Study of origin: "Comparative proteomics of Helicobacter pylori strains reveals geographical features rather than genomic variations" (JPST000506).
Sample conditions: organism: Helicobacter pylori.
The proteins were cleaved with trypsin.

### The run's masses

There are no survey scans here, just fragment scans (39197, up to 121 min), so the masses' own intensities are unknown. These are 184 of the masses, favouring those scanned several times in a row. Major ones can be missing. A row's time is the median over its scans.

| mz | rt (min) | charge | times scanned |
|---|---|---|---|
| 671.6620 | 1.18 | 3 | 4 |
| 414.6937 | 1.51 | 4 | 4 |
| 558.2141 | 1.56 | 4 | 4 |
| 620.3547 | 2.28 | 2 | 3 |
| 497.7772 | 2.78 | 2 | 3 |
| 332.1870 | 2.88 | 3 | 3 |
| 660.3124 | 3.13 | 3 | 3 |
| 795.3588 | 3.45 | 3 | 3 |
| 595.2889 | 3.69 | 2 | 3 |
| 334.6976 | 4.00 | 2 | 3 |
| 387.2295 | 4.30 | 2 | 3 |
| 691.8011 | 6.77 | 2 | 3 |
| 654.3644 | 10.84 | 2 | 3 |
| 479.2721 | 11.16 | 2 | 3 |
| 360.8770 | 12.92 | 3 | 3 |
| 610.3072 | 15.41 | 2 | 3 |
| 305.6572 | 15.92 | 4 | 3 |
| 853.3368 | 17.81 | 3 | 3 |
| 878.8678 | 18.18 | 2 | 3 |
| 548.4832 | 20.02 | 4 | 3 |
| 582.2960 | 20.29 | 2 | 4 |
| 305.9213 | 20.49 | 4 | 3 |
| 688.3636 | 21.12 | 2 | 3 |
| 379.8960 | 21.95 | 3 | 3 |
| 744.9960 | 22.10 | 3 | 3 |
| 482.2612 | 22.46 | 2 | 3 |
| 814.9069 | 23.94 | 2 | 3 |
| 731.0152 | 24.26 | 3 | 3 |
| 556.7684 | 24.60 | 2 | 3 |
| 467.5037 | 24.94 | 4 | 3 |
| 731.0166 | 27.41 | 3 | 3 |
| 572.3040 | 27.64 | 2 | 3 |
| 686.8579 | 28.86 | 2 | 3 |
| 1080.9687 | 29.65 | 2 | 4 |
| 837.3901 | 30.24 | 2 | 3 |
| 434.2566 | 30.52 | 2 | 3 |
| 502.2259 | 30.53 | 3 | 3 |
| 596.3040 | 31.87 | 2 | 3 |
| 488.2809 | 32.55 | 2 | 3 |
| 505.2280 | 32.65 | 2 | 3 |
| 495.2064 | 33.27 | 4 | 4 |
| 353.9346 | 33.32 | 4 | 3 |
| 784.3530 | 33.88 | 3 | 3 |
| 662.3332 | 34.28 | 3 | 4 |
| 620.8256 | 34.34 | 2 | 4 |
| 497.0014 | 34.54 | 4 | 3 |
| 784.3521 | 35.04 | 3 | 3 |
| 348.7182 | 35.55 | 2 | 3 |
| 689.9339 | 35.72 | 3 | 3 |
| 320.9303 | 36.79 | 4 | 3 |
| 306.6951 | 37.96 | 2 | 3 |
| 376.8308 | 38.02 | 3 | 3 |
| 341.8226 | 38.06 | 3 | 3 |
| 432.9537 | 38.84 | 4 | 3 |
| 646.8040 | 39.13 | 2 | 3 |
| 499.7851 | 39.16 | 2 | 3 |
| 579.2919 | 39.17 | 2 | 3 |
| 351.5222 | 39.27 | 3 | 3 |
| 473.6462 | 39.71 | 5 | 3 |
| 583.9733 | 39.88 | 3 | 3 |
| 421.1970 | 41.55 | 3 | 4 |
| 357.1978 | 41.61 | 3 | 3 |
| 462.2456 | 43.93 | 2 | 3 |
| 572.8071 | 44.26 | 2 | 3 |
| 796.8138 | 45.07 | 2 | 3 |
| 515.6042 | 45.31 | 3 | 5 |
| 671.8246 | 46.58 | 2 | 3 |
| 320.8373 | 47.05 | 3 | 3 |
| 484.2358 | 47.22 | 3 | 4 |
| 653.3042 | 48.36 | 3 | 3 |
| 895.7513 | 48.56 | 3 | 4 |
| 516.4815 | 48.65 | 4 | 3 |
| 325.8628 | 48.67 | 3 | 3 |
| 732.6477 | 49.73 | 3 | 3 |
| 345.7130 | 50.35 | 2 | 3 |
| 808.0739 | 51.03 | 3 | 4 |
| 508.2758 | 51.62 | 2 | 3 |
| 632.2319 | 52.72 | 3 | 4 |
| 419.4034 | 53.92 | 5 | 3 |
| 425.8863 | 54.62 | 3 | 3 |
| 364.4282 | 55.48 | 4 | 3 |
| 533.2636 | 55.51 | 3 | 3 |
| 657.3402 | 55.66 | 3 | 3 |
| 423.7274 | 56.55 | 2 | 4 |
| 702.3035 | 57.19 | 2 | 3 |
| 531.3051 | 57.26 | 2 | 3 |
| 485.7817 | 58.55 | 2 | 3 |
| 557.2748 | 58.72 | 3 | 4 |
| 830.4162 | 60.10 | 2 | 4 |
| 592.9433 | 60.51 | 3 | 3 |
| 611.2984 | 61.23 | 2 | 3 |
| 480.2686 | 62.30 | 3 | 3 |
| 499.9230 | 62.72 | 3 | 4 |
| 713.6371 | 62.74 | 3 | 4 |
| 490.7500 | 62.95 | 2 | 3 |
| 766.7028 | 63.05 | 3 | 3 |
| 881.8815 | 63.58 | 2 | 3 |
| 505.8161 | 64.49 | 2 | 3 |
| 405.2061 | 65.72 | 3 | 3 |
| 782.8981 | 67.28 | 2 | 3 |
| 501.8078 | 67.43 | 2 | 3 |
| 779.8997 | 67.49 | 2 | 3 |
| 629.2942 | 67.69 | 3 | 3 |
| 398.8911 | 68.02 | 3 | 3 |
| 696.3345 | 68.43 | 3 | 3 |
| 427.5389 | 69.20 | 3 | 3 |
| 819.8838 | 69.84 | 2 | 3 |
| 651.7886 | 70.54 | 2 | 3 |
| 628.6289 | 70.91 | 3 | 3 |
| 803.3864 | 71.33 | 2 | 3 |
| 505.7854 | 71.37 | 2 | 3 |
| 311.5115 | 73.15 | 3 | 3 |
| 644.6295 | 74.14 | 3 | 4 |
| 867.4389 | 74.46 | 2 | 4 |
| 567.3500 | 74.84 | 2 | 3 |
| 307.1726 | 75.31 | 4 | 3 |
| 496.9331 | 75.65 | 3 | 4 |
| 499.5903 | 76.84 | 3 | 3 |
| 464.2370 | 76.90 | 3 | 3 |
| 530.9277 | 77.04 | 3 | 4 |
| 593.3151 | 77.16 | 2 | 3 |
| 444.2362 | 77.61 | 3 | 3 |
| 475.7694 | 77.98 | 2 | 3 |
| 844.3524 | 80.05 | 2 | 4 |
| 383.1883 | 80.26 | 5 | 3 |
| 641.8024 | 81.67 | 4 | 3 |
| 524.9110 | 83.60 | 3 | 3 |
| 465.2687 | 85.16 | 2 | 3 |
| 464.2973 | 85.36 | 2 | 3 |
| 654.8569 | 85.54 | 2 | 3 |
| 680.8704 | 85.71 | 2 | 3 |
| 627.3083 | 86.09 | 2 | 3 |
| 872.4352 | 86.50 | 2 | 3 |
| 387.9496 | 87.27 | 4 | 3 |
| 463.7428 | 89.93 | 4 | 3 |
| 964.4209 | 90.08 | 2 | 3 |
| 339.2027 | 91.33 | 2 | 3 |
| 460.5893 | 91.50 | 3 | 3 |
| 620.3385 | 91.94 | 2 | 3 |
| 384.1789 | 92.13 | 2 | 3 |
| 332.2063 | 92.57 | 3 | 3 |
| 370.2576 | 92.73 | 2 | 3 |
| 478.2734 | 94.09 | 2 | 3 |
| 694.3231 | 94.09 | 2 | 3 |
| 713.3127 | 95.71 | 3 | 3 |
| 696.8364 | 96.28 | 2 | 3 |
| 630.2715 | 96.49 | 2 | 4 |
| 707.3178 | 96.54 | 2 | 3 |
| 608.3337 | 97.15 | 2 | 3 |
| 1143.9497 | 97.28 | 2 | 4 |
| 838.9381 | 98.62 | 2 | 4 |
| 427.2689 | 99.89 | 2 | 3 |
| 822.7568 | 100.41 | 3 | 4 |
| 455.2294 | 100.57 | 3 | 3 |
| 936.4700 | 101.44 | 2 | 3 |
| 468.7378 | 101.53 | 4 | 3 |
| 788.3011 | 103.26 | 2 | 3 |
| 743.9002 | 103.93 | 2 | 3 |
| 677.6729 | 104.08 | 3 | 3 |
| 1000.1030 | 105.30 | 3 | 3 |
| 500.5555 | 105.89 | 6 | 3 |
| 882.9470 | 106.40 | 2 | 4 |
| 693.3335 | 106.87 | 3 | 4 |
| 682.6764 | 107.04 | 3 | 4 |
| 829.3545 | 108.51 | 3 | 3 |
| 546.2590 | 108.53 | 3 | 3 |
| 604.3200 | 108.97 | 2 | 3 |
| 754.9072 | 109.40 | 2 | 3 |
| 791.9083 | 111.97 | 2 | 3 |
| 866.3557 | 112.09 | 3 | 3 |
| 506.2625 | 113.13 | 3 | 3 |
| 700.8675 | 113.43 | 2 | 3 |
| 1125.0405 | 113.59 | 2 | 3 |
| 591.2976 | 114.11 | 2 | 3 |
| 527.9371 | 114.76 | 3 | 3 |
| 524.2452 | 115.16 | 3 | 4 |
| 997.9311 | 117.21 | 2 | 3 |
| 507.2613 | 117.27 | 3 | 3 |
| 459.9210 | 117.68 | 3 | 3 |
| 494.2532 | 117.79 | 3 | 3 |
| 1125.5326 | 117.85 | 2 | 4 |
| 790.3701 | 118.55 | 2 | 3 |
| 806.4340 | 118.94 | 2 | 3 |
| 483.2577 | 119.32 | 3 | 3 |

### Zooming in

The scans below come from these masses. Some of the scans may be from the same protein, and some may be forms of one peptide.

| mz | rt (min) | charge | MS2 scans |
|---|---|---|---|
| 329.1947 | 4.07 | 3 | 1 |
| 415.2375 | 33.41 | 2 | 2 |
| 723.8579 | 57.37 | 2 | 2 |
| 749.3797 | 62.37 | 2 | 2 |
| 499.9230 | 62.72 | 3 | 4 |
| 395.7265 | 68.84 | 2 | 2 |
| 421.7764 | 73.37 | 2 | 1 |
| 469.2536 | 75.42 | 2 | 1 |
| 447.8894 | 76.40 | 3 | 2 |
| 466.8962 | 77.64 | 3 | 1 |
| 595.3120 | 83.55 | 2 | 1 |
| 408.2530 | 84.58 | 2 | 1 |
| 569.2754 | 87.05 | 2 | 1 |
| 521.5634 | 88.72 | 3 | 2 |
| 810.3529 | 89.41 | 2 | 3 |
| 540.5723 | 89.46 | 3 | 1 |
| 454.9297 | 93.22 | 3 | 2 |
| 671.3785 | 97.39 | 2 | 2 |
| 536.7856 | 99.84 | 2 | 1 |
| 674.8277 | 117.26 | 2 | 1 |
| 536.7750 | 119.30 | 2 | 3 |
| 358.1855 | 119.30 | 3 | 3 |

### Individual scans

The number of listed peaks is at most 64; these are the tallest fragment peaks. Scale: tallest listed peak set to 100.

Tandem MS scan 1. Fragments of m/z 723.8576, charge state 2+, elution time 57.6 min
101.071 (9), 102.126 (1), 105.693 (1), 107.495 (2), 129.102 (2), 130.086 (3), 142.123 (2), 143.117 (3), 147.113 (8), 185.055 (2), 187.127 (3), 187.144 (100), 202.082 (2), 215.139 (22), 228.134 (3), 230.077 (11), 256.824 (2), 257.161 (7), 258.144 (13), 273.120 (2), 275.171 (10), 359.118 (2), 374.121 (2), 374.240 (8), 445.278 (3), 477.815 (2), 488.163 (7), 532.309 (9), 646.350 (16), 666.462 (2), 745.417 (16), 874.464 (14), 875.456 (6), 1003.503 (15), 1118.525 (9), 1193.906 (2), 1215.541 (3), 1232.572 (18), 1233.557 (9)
Top candidate: TLNDEEVNSAVQK
Confidence: 99%
Other contenders: -
Source protein: Phenylalanine--tRNA ligase beta subunit (pheT, P56145)
Ion assignments: 101.071 Q immonium, 129.102 y1-H2O, 130.086 y1-NH3, 147.113 y1, 187.144 a2, 202.082 int NS, 215.139 b2, 228.134 int LN, 230.077 int ND, 257.161 y2-H2O, 258.144 y2-NH3, 273.120 int NSA, 275.171 y2, 359.118 int NDE, 374.121 int DEE, 374.240 y3, 445.278 y4, 488.163 int NDEE, 532.309 y5, 646.350 y6, 745.417 y7, 874.464 y8, 1003.503 y9, 1118.525 y10, 1215.541 y11-NH3, 1232.572 y11

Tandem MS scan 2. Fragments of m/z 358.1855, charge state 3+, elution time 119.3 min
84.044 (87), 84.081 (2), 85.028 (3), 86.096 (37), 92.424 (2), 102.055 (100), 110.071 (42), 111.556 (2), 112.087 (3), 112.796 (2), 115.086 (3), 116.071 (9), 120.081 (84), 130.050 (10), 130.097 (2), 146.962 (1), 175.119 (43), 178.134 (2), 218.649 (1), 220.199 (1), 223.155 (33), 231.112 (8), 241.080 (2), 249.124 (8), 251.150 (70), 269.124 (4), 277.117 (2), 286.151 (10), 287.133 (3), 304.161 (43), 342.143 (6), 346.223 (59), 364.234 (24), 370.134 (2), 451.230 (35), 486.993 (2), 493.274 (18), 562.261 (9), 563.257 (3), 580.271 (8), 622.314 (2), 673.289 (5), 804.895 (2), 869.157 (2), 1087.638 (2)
Top candidate: HLLEEFER
Confidence: 99%
Other contenders: -
Source protein: M3 family oligoendopeptidase (F7218_01730, A0A7K1NZH6)
Ion assignments: 84.044 E-H2O immonium, 86.096 L/I immonium, 102.055 E immonium, 110.071 H immonium, 112.087 R-NH3 immonium, 120.081 F immonium, 175.119 y1, 223.155 a2, 249.124 int EF-CO, 251.150 b2, 277.117 int EF, 286.151 y2-H2O, 287.133 y2-NH3, 304.161 y2, 346.223 b3-H2O, 364.234 b3, 451.230 y3, 493.274 b4, 562.261 y4-H2O, 580.271 y4, 622.314 b5

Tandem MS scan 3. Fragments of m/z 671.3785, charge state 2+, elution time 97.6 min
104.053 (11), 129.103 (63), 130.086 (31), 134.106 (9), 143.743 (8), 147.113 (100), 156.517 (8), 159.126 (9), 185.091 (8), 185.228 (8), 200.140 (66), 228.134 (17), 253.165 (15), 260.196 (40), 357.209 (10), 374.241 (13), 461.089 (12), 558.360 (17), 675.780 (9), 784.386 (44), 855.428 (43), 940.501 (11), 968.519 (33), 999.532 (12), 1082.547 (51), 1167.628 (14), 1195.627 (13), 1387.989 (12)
Top candidate: IRGVENDALNLK
Confidence: 90%
Other contenders: -
Source protein: UDP-N-acetylglucosamine 1-carboxyvinyltransferase (murA, P56189)
Ion assignments: 129.103 y1-H2O, 130.086 y1-NH3, 147.113 y1, 200.140 int LN-CO, 228.134 int LN, 253.165 b2-NH3, 260.196 y2, 357.209 y3-NH3, 374.241 y3, 558.360 y5, 784.386 b7, 855.428 b8, 968.519 b9, 1082.547 b10, 1195.627 b11

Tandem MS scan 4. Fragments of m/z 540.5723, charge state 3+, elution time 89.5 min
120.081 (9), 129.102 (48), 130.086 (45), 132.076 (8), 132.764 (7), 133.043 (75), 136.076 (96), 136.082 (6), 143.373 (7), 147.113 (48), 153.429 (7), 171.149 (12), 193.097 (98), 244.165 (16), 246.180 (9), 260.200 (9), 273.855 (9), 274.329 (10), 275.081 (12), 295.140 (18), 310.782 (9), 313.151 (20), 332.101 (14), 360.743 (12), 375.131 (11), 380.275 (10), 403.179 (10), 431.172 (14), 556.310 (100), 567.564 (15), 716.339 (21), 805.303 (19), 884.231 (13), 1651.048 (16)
Top candidate: (+57.02)-GC(+57.02)GVC(+57.02)VDVC(+57.02)PTNPK
Confidence: 90%
Other contenders: -
Source protein: 4Fe-4S binding protein (porD, G5EAS0)
Ion assignments: 129.102 y1-H2O, 130.086 y1-NH3, 133.043 C(cam) immonium, 147.113 y1, 244.165 y2, 275.081 b2, 295.140 int PTN-H2O, 313.151 int PTN, 332.101 b3, 375.131 int C(+57.02)VD, 403.179 a4, 431.172 b4, 556.310 y5, 716.339 y6, 805.303 b7

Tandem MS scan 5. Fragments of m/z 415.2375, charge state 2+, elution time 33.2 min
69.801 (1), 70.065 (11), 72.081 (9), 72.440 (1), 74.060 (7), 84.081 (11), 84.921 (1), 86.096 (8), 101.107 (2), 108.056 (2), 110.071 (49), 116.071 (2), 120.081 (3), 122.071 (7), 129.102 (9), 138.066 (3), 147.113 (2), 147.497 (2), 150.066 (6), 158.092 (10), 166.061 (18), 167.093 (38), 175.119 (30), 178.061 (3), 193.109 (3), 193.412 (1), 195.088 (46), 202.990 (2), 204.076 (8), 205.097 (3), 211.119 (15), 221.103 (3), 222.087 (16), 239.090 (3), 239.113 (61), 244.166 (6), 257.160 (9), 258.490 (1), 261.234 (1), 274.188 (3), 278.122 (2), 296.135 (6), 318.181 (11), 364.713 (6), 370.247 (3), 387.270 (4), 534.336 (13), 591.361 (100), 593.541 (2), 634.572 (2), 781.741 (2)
Top candidate: THGFLVR
Confidence: 99%
Other contenders: -
Source protein: Large ribosomal subunit protein bL34 (rpmH, P66246)
Ion assignments: 72.081 V immonium, 74.060 a1, 86.096 L/I immonium, 110.071 H immonium, 120.081 F immonium, 158.092 y1-NH3, 167.093 int HG-CO, 175.119 y1, 195.088 int HG, 205.097 int GF, 211.119 a2, 221.103 b2-H2O, 239.113 b2, 257.160 y2-NH3, 274.188 y2, 278.122 b3-H2O, 296.135 b3, 318.181 int GFL, 364.713 y6(2+), 370.247 y3-NH3, 387.270 y3, 534.336 y4, 591.361 y5

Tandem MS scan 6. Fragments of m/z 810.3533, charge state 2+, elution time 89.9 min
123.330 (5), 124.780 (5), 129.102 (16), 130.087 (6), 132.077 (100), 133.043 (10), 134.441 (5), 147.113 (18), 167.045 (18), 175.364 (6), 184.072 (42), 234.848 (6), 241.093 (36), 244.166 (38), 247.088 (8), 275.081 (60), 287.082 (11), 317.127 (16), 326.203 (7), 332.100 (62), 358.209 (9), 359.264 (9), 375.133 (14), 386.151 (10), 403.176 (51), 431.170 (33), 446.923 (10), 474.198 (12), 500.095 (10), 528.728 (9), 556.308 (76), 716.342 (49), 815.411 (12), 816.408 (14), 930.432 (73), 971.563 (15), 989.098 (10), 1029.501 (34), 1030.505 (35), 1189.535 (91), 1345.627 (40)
The same neutral mass as scan 4, at another charge and at about the same time. The peaks in common include scan 4's b2, b3, b4, y1, y2, y5 and y6.
Top candidate: (+57.02)-GC(+57.02)GVC(+57.02)VDVC(+57.02)PTNPK
Confidence: 85%
Other contenders: something unlisted 15%
Source protein: 4Fe-4S binding protein (porD, G5EAS0)
Ion assignments: 129.102 y1-H2O, 130.087 y1-NH3, 133.043 C(cam) immonium, 147.113 y1, 244.166 y2, 247.088 a2, 275.081 b2, 317.127 int C(+57.02)GV, 332.100 b3, 358.209 y3, 375.133 int C(+57.02)VD, 403.176 a4, 431.170 b4, 474.198 int VC(+57.02)VD, 556.308 y5, 716.342 y6, 815.411 y7, 930.432 y8, 1029.501 y9, 1030.505 y9 13C, 1189.535 y10, 1345.627 y12

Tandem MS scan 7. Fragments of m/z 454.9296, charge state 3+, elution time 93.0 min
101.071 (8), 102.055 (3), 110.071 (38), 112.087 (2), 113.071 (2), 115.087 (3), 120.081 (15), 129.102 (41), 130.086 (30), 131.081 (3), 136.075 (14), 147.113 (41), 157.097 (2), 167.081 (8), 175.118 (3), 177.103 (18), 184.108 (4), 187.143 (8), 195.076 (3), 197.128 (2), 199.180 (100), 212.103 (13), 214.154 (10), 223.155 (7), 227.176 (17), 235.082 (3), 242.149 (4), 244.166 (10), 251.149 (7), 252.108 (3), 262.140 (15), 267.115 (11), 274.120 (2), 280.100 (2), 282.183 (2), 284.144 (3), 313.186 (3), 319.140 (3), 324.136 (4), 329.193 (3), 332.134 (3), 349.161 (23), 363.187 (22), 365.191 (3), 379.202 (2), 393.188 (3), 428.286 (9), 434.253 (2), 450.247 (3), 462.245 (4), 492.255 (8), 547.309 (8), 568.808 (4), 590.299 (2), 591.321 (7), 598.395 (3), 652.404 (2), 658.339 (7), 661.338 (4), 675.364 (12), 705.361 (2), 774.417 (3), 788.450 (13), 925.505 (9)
Top candidate: IIPNHLQAITDK
Confidence: 50%
Other contenders: IIPNHIQAITDK 50%
The I/L forms fit the peaks equally well.
Source protein: UDP-N-acetylglucosamine 1-carboxyvinyltransferase (murA, P56189)
Ion assignments (top candidate): 101.071 Q immonium, 110.071 H immonium, 129.102 y1-H2O, 130.086 y1-NH3, 147.113 y1, 184.108 int PN-CO, 199.180 a2, 212.103 int PN, 214.154 int LQ-CO, 223.155 int HL-CO, 227.176 b2, 242.149 int LQ, 251.149 int HL, 252.108 int NH, 262.140 y2, 313.186 int LQA, 349.161 int PNH, 363.187 y3, 365.191 int NHL, 450.247 int HLQA, 462.245 int IPNH, 547.309 y5, 568.808 y10(2+), 658.339 y6-NH3, 661.338 int PNHLQA, 675.364 y6, 788.450 y7, 925.505 y8

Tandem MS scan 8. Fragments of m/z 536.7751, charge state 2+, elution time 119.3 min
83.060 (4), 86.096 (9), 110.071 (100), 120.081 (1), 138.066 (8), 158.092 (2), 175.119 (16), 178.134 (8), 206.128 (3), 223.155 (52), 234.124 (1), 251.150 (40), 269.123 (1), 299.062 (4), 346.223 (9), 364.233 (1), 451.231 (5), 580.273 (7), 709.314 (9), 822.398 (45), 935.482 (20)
The same neutral mass as scan 2, at another charge and at about the same time. Shared peaks include that scan's b2, b3, y1, y3 and y4.
Top candidate: HLLEEFER
Confidence: 99%
Other contenders: -
Source protein: M3 family oligoendopeptidase (F7218_01730, A0A7K1NZH6)
Ion assignments: 86.096 L/I immonium, 110.071 H immonium, 120.081 F immonium, 158.092 y1-NH3, 175.119 y1, 223.155 a2, 251.150 b2, 346.223 b3-H2O, 364.233 b3, 451.231 y3, 580.273 y4, 709.314 y5, 822.398 y6, 935.482 y7

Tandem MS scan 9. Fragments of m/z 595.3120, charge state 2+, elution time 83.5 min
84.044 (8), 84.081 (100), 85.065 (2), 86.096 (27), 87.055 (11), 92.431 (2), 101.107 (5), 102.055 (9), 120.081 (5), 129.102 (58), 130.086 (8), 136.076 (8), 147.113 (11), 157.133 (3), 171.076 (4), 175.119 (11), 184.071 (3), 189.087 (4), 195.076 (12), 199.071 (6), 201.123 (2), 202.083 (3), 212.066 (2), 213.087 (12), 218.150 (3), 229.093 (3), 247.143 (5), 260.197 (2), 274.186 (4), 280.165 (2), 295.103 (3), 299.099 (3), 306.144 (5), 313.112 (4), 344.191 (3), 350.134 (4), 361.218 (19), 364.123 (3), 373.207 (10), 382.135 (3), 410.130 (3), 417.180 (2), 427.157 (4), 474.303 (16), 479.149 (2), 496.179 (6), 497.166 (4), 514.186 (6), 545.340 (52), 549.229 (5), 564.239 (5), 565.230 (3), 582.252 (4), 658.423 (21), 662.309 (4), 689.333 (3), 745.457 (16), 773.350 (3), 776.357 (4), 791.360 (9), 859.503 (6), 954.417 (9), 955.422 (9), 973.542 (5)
Top candidate: ESNNSIALSVR
Confidence: 99%
Other contenders: -
Source protein: Phenylalanine--tRNA ligase beta subunit (pheT, P56145)
Ion assignments: 84.044 E-H2O immonium, 86.096 L/I immonium, 87.055 N immonium, 102.055 a1, 175.119 y1, 189.087 a2, 199.071 b2-H2O, 274.186 y2, 313.112 b3-H2O, 344.191 y3-NH3, 361.218 y3, 427.157 b4-H2O, 474.303 y4, 514.186 b5-H2O, 545.340 y5, 658.423 y6, 745.457 y7, 859.503 y8, 973.542 y9

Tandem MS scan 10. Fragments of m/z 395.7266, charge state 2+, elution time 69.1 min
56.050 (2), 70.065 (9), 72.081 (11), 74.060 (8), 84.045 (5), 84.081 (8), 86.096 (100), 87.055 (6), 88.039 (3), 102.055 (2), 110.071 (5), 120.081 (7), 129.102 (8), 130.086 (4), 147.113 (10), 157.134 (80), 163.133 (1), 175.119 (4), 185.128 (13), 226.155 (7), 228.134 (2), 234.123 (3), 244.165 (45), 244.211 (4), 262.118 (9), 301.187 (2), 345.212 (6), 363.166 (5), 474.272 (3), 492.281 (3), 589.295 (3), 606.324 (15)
Top candidate: ALNFTPK
Confidence: 99%
Other contenders: -
Source protein: Phenylalanine--tRNA ligase beta subunit (pheT, P56145)
Ion assignments: 70.065 P immonium, 74.060 T immonium, 84.081 K-NH3 immonium, 86.096 L/I immonium, 87.055 N immonium, 120.081 F immonium, 129.102 y1-H2O, 130.086 y1-NH3, 147.113 y1, 157.134 a2, 185.128 b2, 226.155 y2-H2O, 228.134 int LN, 234.123 int NF-CO, 244.165 y2, 262.118 int NF, 345.212 y3, 363.166 int NFT, 474.272 y4-H2O, 492.281 y4, 589.295 y5-NH3, 606.324 y5

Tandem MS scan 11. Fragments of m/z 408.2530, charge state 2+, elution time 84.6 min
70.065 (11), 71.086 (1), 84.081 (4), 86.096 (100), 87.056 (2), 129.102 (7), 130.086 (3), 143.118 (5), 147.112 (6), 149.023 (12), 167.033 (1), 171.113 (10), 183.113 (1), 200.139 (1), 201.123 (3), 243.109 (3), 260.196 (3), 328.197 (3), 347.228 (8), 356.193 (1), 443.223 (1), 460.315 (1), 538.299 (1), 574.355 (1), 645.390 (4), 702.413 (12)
Top candidate: LGANISLK
Confidence: 99%
Other contenders: -
Source protein: UDP-N-acetylglucosamine 1-carboxyvinyltransferase (murA, P56189)
Ion assignments: 84.081 K-NH3 immonium, 86.096 L/I immonium, 87.056 N immonium, 129.102 y1-H2O, 130.086 y1-NH3, 143.118 a2, 147.112 y1, 171.113 b2, 183.113 int IS-H2O, 201.123 int IS, 243.109 int GAN, 260.196 y2, 328.197 a4, 347.228 y3, 356.193 b4, 460.315 y4, 538.299 b6-H2O, 574.355 y5, 645.390 y6, 702.413 y7

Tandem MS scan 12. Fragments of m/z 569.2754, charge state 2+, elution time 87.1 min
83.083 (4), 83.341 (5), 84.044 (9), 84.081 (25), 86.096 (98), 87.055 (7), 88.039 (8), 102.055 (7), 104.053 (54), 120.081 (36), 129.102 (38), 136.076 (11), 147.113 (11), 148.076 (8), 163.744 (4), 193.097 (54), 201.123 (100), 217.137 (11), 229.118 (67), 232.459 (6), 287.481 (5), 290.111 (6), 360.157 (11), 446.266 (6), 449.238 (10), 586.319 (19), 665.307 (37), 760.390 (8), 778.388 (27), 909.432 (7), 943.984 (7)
Top candidate: DLMLSETNSK
Confidence: 98%
Other contenders: -
Source protein: Flagellar motor switch protein FliM (AA973_02020, A0A1A9HC06)
Ion assignments: 84.044 E-H2O immonium, 84.081 K-NH3 immonium, 86.096 L/I immonium, 87.055 N immonium, 88.039 a1, 102.055 E immonium, 104.053 M immonium, 129.102 y1-H2O, 147.113 y1, 201.123 a2, 229.118 b2, 360.157 b3, 449.238 y4, 665.307 y6, 760.390 y7-H2O, 778.388 y7, 909.432 y8

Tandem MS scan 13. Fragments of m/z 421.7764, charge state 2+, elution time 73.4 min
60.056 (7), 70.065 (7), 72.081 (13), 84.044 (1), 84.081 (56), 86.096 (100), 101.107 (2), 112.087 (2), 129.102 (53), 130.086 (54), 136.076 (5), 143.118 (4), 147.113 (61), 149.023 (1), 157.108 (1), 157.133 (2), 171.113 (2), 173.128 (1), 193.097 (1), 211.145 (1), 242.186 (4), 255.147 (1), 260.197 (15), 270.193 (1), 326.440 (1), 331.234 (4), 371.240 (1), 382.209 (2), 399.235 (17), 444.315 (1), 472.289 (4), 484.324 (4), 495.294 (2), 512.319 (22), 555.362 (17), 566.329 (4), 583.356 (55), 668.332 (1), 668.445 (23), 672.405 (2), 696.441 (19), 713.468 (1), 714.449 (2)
Top candidate: RLEIALK
Confidence: 99%
Other contenders: -
Source protein: chorismate mutase (HG562_01720, A0AAE7P683)
Ion assignments: 84.044 E-H2O immonium, 84.081 K-NH3 immonium, 86.096 L/I immonium, 101.107 K immonium, 112.087 R-NH3 immonium, 129.102 y1-H2O, 130.086 y1-NH3, 147.113 y1, 242.186 y2-H2O, 260.197 y2, 270.193 b2, 331.234 y3, 371.240 a3, 382.209 b3-NH3, 399.235 b3, 444.315 y4, 484.324 a4, 495.294 b4-NH3, 512.319 b4, 555.362 a5, 566.329 b5-NH3, 583.356 b5, 668.445 a6, 696.441 b6

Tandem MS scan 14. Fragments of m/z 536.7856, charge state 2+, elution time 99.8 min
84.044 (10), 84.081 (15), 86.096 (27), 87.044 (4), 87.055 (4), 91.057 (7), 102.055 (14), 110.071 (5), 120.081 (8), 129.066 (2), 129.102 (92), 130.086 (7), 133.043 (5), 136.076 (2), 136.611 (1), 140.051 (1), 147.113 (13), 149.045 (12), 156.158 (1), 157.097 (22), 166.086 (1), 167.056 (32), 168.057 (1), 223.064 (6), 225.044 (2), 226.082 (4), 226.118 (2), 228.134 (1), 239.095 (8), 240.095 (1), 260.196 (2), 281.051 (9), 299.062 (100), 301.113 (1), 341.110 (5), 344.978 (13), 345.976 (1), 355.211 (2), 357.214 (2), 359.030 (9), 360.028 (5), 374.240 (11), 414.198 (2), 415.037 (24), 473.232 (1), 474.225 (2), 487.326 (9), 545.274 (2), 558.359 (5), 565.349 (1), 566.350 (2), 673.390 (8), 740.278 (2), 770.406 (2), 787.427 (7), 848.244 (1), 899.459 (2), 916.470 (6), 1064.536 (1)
Relative to scan 3, the neutral mass is about 269.19 Da lighter. Shared peaks include that scan's y1, y2, y3 and y5.
Top candidate: GVENDALNLK
Confidence: 99%
Other contenders: -
Source protein: UDP-N-acetylglucosamine 1-carboxyvinyltransferase (murA, P56189)
Ion assignments: 84.044 E-H2O immonium, 84.081 K-NH3 immonium, 86.096 L/I immonium, 87.055 N immonium, 102.055 E immonium, 129.102 a2, 130.086 y1-NH3, 147.113 y1, 157.097 b2, 260.196 y2, 301.113 int NDA, 357.214 y3-NH3, 374.240 y3, 414.198 int NDAL, 487.326 y4, 558.359 y5, 673.390 y6, 770.406 y7-NH3, 787.427 y7, 899.459 y8-NH3, 916.470 y8

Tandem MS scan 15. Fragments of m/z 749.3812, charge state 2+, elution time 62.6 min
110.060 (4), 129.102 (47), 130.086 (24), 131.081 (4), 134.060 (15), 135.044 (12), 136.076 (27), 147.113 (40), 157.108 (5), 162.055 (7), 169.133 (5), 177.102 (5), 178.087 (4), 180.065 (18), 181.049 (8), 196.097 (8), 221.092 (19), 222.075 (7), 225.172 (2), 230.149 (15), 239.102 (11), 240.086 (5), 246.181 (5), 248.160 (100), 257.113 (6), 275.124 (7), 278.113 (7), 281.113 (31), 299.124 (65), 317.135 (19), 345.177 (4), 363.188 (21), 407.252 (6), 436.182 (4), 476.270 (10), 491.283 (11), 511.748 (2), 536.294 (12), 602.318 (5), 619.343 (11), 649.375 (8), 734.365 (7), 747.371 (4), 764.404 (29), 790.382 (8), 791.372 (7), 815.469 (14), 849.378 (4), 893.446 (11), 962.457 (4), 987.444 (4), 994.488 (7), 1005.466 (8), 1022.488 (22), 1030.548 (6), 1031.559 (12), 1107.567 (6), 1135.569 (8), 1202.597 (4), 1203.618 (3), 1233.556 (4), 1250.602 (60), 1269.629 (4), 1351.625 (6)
Top candidate: RIHEIDEELDTK
Confidence: 99%
Other contenders: -
Source protein: M3 family oligoendopeptidase (F7218_01730, A0A7K1NZH6)
Ion assignments: 129.102 y1-H2O, 130.086 y1-NH3, 147.113 y1, 230.149 y2-H2O, 248.160 y2, 345.177 y3-H2O, 363.188 y3, 407.252 b3, 476.270 y4, 511.748 b8(2+), 536.294 b4, 649.375 b5, 747.371 b6-NH3, 764.404 b6, 849.378 y7, 893.446 b7, 962.457 y8, 994.488 a8, 1005.466 b8-NH3, 1022.488 b8, 1135.569 b9, 1250.602 b10

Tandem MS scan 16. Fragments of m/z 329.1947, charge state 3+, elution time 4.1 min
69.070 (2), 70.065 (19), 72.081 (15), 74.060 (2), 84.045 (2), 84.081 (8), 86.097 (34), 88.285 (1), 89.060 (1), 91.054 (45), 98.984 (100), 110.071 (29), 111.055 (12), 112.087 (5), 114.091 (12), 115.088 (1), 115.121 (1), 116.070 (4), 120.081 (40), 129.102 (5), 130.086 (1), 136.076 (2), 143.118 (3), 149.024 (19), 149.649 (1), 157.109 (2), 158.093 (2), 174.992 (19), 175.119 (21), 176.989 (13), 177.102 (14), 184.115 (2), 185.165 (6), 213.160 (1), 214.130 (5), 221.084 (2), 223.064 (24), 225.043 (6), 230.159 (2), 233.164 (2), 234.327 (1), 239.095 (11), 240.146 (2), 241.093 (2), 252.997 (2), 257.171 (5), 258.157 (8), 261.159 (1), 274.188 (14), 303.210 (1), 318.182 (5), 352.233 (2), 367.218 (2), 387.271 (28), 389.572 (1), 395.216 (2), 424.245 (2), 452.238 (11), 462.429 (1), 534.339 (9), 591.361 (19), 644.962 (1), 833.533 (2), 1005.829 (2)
Relative to scan 5, the neutral mass is about 156.10 Da heavier. The peaks in common include that scan's y1, y2, y3, y4 and y5. Shifted by that mass: scan 5's b2 to 395.216 (b3 here), b3 to 452.238 (b4 here).
Top candidate: RTHGFLVR
Confidence: 99%
Other contenders: -
Source protein: Large ribosomal subunit protein bL34 (rpmH, P66246)
Ion assignments: 72.081 V immonium, 74.060 T immonium, 86.097 L/I immonium, 110.071 H immonium, 112.087 R-NH3 immonium, 120.081 F immonium, 157.109 y1-H2O, 158.093 y1-NH3, 175.119 y1, 230.159 a2, 240.146 b2-H2O, 258.157 b2, 274.188 y2, 318.182 int GFL, 367.218 a3, 387.271 y3, 395.216 b3, 424.245 a4, 452.238 b4, 534.339 y4, 591.361 y5

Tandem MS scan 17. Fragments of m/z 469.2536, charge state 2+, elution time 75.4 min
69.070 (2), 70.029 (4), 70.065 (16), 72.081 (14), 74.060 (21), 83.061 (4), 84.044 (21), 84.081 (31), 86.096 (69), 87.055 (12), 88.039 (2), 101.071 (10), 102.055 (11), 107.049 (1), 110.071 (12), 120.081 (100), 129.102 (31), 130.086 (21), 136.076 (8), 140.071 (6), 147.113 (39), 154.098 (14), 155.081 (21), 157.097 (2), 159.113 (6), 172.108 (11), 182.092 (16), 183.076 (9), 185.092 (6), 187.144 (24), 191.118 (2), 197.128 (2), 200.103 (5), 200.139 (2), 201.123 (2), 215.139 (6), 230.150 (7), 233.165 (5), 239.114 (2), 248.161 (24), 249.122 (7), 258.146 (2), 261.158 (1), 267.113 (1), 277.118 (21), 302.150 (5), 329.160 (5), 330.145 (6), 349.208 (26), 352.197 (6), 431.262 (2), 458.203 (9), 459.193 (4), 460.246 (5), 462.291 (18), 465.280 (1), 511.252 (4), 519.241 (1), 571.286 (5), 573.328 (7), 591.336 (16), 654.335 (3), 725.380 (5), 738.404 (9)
Top candidate: QAFEITTK
Confidence: 99%
Other contenders: -
Source protein: UDP-N-acetylglucosamine 1-carboxyvinyltransferase (murA, P56189)
Ion assignments: 74.060 T immonium, 84.044 E-H2O immonium, 84.081 K-NH3 immonium, 86.096 L/I immonium, 101.071 a1, 102.055 E immonium, 120.081 F immonium, 129.102 y1-H2O, 130.086 y1-NH3, 147.113 y1, 172.108 a2, 182.092 b2-H2O, 183.076 b2-NH3, 187.144 int IT-CO, 197.128 int IT-H2O, 200.103 b2, 215.139 int IT, 230.150 y2-H2O, 248.161 y2, 249.122 int FE-CO, 277.118 int FE, 329.160 b3-H2O, 330.145 b3-NH3, 349.208 y3, 458.203 b4-H2O, 459.193 b4-NH3, 460.246 prec-H2O(2+), 462.291 y4, 571.286 b5-H2O, 573.328 y5-H2O, 591.336 y5, 738.404 y6

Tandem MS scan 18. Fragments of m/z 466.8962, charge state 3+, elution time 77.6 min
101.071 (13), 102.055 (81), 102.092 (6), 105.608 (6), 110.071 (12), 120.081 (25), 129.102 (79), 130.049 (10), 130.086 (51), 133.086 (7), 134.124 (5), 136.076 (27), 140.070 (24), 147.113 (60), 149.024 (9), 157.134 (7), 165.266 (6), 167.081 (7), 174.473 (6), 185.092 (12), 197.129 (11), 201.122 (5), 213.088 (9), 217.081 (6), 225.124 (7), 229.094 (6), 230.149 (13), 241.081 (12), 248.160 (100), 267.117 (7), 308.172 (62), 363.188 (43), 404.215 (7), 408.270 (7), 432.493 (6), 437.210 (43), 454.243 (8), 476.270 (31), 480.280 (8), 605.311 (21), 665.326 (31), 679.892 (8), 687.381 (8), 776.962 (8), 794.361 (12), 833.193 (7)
Top candidate: (+57.02)-IHEIDEELDTK
Confidence: 50%
Other contenders: IH(+57.02)EIDEELDTK 25%; something unlisted 25%
The fragments leave the site open.
Source protein: M3 family oligoendopeptidase (F7218_01730, A0A7K1NZH6), if the peptide is right
Ion assignments (top candidate): 102.055 E immonium, 110.071 H immonium, 129.102 y1-H2O, 130.086 y1-NH3, 147.113 y1, 217.081 int DT, 230.149 y2-H2O, 248.160 y2, 308.172 b2, 363.188 y3, 437.210 b3, 476.270 y4, 605.311 y5, 665.326 b5, 794.361 b6

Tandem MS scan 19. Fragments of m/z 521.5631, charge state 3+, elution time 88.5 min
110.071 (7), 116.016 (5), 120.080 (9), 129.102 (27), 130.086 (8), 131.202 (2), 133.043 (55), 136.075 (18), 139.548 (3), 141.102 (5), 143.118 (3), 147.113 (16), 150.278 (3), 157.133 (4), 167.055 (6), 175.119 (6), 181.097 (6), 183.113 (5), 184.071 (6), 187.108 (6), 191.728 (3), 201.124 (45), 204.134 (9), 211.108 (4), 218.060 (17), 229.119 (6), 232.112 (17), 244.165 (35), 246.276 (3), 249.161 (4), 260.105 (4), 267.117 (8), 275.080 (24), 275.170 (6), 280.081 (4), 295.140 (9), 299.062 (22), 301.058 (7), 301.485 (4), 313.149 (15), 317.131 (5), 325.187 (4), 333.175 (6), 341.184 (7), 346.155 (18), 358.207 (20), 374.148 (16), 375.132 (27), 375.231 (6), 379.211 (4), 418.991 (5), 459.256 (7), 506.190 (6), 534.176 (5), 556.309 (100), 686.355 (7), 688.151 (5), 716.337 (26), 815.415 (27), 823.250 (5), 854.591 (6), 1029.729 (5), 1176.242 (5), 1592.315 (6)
Against scan 6, the neutral mass is about 57.02 Da lighter. Recurring here: that scan's y1, y2, y3, y5, y6 and y7. Moved by the same mass: scan 6's b2 to 218.060, b3 to 275.080, b4 to 374.148.
Top candidate: GC(+57.02)GVC(+57.02)VDVC(+57.02)PTNPK
Confidence: 99%
Other contenders: -
Source protein: 4Fe-4S binding protein (porD, G5EAS0)
Ion assignments: 129.102 y1-H2O, 130.086 y1-NH3, 133.043 C(cam) immonium, 147.113 y1, 218.060 b2, 244.165 y2, 275.080 b3, 295.140 int PTN-H2O, 313.149 int PTN, 341.184 y3-NH3, 346.155 a4, 358.207 y3, 374.148 b4, 375.132 int C(+57.02)VD, 459.256 y4, 534.176 b5, 556.309 y5, 716.337 y6, 815.415 y7

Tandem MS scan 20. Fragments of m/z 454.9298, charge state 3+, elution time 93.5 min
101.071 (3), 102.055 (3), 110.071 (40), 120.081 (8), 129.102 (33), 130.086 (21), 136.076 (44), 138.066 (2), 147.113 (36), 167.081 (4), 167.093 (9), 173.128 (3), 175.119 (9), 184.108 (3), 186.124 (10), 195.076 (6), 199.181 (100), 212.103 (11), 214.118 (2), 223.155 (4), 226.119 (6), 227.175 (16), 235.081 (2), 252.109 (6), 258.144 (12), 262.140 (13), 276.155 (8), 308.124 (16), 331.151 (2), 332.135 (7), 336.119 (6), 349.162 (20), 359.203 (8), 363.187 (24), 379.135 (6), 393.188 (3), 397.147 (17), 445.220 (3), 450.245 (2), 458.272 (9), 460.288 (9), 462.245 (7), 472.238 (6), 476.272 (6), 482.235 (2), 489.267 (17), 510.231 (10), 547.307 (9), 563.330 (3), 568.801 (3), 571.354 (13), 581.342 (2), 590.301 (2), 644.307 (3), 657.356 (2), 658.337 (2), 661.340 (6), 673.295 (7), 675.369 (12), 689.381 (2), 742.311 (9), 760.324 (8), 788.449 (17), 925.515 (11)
Top candidate: IIPNHLQAITDK
Confidence: 50%
Other contenders: IIPNHIQAITDK 50%
The I/L forms fit the peaks equally well.
Source protein: UDP-N-acetylglucosamine 1-carboxyvinyltransferase (murA, P56189)
Ion assignments (top candidate): 101.071 Q immonium, 110.071 H immonium, 129.102 y1-H2O, 130.086 y1-NH3, 147.113 y1, 184.108 int PN-CO, 199.181 a2, 212.103 int PN, 227.175 b2, 252.109 int NH, 262.140 y2, 349.162 int PNH, 363.187 y3, 450.245 int HLQA, 462.245 int IPNH, 476.272 y4, 547.307 y5, 568.801 y10(2+), 590.301 int PNHLQ, 657.356 y6-H2O, 658.337 y6-NH3, 661.340 int PNHLQA, 675.369 y6, 788.449 y7, 925.515 y8

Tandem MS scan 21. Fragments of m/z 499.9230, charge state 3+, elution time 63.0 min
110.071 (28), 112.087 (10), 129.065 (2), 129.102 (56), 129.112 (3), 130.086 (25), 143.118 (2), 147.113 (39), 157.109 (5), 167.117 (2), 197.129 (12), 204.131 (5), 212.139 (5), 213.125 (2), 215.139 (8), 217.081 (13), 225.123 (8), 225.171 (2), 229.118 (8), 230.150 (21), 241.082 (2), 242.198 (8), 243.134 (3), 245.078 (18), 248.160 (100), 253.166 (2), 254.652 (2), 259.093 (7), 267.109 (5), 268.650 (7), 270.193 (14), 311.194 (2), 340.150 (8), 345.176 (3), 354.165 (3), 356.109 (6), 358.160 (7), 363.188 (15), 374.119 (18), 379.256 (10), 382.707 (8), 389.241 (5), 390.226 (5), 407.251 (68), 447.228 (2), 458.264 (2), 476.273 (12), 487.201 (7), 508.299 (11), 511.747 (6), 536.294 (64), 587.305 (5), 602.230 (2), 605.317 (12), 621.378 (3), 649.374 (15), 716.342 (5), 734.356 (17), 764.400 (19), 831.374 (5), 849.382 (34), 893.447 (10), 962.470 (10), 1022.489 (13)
The same neutral mass as scan 15, at another charge and at about the same time. Recurring here: that scan's b8, b8(2+), y1, y2, y3, y4, y7 and y8.
Top candidate: RIHEIDEELDTK
Confidence: 99%
Other contenders: -
Source protein: M3 family oligoendopeptidase (F7218_01730, A0A7K1NZH6)
Ion assignments: 110.071 H immonium, 112.087 R-NH3 immonium, 129.102 y1-H2O, 129.112 a1, 130.086 y1-NH3, 147.113 y1, 204.131 b3(2+), 215.139 int EI-CO, 217.081 int DT, 225.123 int EI-H2O, 229.118 int ID, 230.150 y2-H2O, 241.082 int EE-H2O, 242.198 a2, 243.134 int EI, 245.078 int DE, 248.160 y2, 253.166 b2-NH3, 259.093 int EE, 267.109 int HE, 268.650 b4(2+), 270.193 b2, 340.150 int EID-H2O, 345.176 y3-H2O, 356.109 int DEE-H2O, 358.160 int EID, 363.188 y3, 374.119 int DEE, 379.256 a3, 382.707 b6(2+), 389.241 b3-H2O, 390.226 b3-NH3, 407.251 b3, 447.228 b7(2+), 458.264 y4-H2O, 476.273 y4, 487.201 int EIDE, 508.299 a4, 511.747 b8(2+), 536.294 b4, 587.305 y5-H2O, 605.317 y5, 649.374 b5, 716.342 y6-H2O, 734.356 y6, 764.400 b6, 831.374 y7-H2O, 849.382 y7, 893.447 b7, 962.470 y8, 1022.489 b8

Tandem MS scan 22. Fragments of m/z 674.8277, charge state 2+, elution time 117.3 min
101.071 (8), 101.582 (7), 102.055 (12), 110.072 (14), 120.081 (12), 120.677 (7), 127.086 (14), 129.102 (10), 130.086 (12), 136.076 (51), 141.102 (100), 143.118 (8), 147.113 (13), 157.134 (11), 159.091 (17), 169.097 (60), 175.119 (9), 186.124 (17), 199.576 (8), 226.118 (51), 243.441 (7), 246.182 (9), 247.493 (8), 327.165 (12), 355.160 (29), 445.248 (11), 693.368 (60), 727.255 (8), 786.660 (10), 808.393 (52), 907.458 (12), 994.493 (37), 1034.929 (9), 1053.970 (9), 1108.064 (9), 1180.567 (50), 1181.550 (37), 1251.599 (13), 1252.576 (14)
Top candidate: PAGESVDTFVNGR
Confidence: 99%
Other contenders: -
Source protein: Flagellar motor switch protein FliN (B0X64_01125, A0A083YFY6)
Ion assignments: 102.055 E immonium, 120.081 F immonium, 141.102 a2, 169.097 b2, 175.119 y1, 226.118 b3, 327.165 a4, 355.160 b4, 445.248 y4, 693.368 y6, 808.393 y7, 907.458 y8, 994.493 y9, 1180.567 y11, 1251.599 y12

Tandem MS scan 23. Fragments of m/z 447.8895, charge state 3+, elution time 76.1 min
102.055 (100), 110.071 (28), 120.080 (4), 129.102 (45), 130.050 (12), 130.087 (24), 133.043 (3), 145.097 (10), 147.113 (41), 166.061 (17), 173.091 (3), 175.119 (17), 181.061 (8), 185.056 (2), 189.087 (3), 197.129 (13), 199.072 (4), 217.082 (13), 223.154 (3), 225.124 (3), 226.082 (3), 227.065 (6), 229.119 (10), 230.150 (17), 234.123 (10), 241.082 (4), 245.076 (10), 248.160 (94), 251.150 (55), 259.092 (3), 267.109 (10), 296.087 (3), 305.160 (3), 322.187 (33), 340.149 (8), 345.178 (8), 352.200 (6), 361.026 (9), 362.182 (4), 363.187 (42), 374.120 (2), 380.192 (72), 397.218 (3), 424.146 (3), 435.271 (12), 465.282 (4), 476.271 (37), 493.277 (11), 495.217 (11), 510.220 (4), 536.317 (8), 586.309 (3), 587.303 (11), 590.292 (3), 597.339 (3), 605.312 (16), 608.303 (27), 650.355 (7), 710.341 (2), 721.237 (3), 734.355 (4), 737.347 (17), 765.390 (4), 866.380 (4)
Relative to scan 21, this peptide measures about 156.10 Da lighter. Recurring here: that scan's y1, y2, y3, y4, y5 and y6. Shifted by that mass: scan 21's b3 to 251.150 (b2 here), b4 to 380.192 (b3 here), b5 to 493.277 (b4 here), b6 to 608.303 (b5 here), b7 to 737.347 (b6 here).
Top candidate: IHEIDEELDTK
Confidence: 99%
Other contenders: -
Source protein: M3 family oligoendopeptidase (F7218_01730, A0A7K1NZH6)
Ion assignments: 102.055 E immonium, 110.071 H immonium, 129.102 y1-H2O, 130.087 y1-NH3, 147.113 y1, 173.091 y3-H2O(2+), 189.087 int DT-CO, 199.072 int DT-H2O, 217.082 int DT, 223.154 a2, 227.065 int DE-H2O, 229.119 int ID, 230.150 y2-H2O, 241.082 int EE-H2O, 245.076 int DE, 248.160 y2, 251.150 b2, 259.092 int EE, 267.109 int HE, 345.178 y3-H2O, 352.200 a3, 362.182 b3-H2O, 363.187 y3, 374.120 int DEE, 380.192 b3, 465.282 a4, 476.271 y4, 493.277 b4, 495.217 int HEID, 587.303 y5-H2O, 590.292 b5-H2O, 605.312 y5, 608.303 b5, 734.355 y6, 737.347 b6

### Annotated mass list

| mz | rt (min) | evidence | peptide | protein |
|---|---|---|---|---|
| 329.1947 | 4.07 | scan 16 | RTHGFLVR | rpmH |
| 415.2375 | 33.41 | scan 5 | THGFLVR | rpmH |
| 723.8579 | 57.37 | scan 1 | TLNDEEVNSAVQK | pheT |
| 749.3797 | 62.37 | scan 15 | RIHEIDEELDTK | M3 family oligoendopeptidase (A0A7K1NZH6) |
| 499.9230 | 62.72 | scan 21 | RIHEIDEELDTK | M3 family oligoendopeptidase (A0A7K1NZH6) |
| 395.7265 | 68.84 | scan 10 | ALNFTPK | pheT |
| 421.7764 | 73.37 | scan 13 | RLEIALK | chorismate mutase (A0AAE7P683) |
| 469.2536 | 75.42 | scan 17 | QAFEITTK | murA |
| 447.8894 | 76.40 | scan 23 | IHEIDEELDTK | M3 family oligoendopeptidase (A0A7K1NZH6) |
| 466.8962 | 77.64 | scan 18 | (+57.02)-IHEIDEELDTK (only a guess) | M3 family oligoendopeptidase (A0A7K1NZH6), if the peptide is right |
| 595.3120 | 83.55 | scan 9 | ESNNSIALSVR | pheT |
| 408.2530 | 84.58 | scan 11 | LGANISLK | murA |
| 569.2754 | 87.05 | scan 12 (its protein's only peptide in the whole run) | DLMLSETNSK | Flagellar motor switch protein FliM (A0A1A9HC06) (rests on one peptide) |
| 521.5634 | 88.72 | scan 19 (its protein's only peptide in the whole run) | GC(+57.02)GVC(+57.02)VDVC(+57.02)PTNPK | porD (rests on one peptide) |
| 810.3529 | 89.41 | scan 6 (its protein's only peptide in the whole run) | (+57.02)-GC(+57.02)GVC(+57.02)VDVC(+57.02)PTNPK | porD (rests on one peptide) |
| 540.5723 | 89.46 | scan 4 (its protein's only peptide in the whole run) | (+57.02)-GC(+57.02)GVC(+57.02)VDVC(+57.02)PTNPK | porD (rests on one peptide) |
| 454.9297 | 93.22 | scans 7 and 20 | IIPNHLQAITDK (I or L uncertain) | murA |
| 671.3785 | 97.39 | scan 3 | IRGVENDALNLK | murA |
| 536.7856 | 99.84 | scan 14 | GVENDALNLK | murA |
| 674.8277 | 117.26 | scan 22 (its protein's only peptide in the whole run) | PAGESVDTFVNGR | Flagellar motor switch protein FliN (A0A083YFY6) (rests on one peptide) |
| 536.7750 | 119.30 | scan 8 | HLLEEFER | M3 family oligoendopeptidase (A0A7K1NZH6) |
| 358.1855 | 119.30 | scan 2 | HLLEEFER | M3 family oligoendopeptidase (A0A7K1NZH6) |

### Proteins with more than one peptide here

- Scans 1, 9 and 10: 3 peptides of Phenylalanine--tRNA ligase beta subunit (pheT, P56145). These scans cover residues 192-198, 718-728 and 737-749 of its 764 residues.
- Scans 2, 8, 15, 21 and 23: 3 peptides of M3 family oligoendopeptidase (F7218_01730, A0A7K1NZH6). These scans cover residues 445-456 and 564-571 of its 578 residues. Scan 18 may belong here too.
- Scans 3, 7, 11, 14, 17 and 20: 5 peptides of UDP-N-acetylglucosamine 1-carboxyvinyltransferase (murA, P56189). These scans cover residues 217-228, 258-269, 293-300 and 344-351 of its 422 residues.
- Scans 5 and 16: 2 peptides of Large ribosomal subunit protein bL34 (rpmH, P66246). These scans cover residues 14-21 of its 44 residues.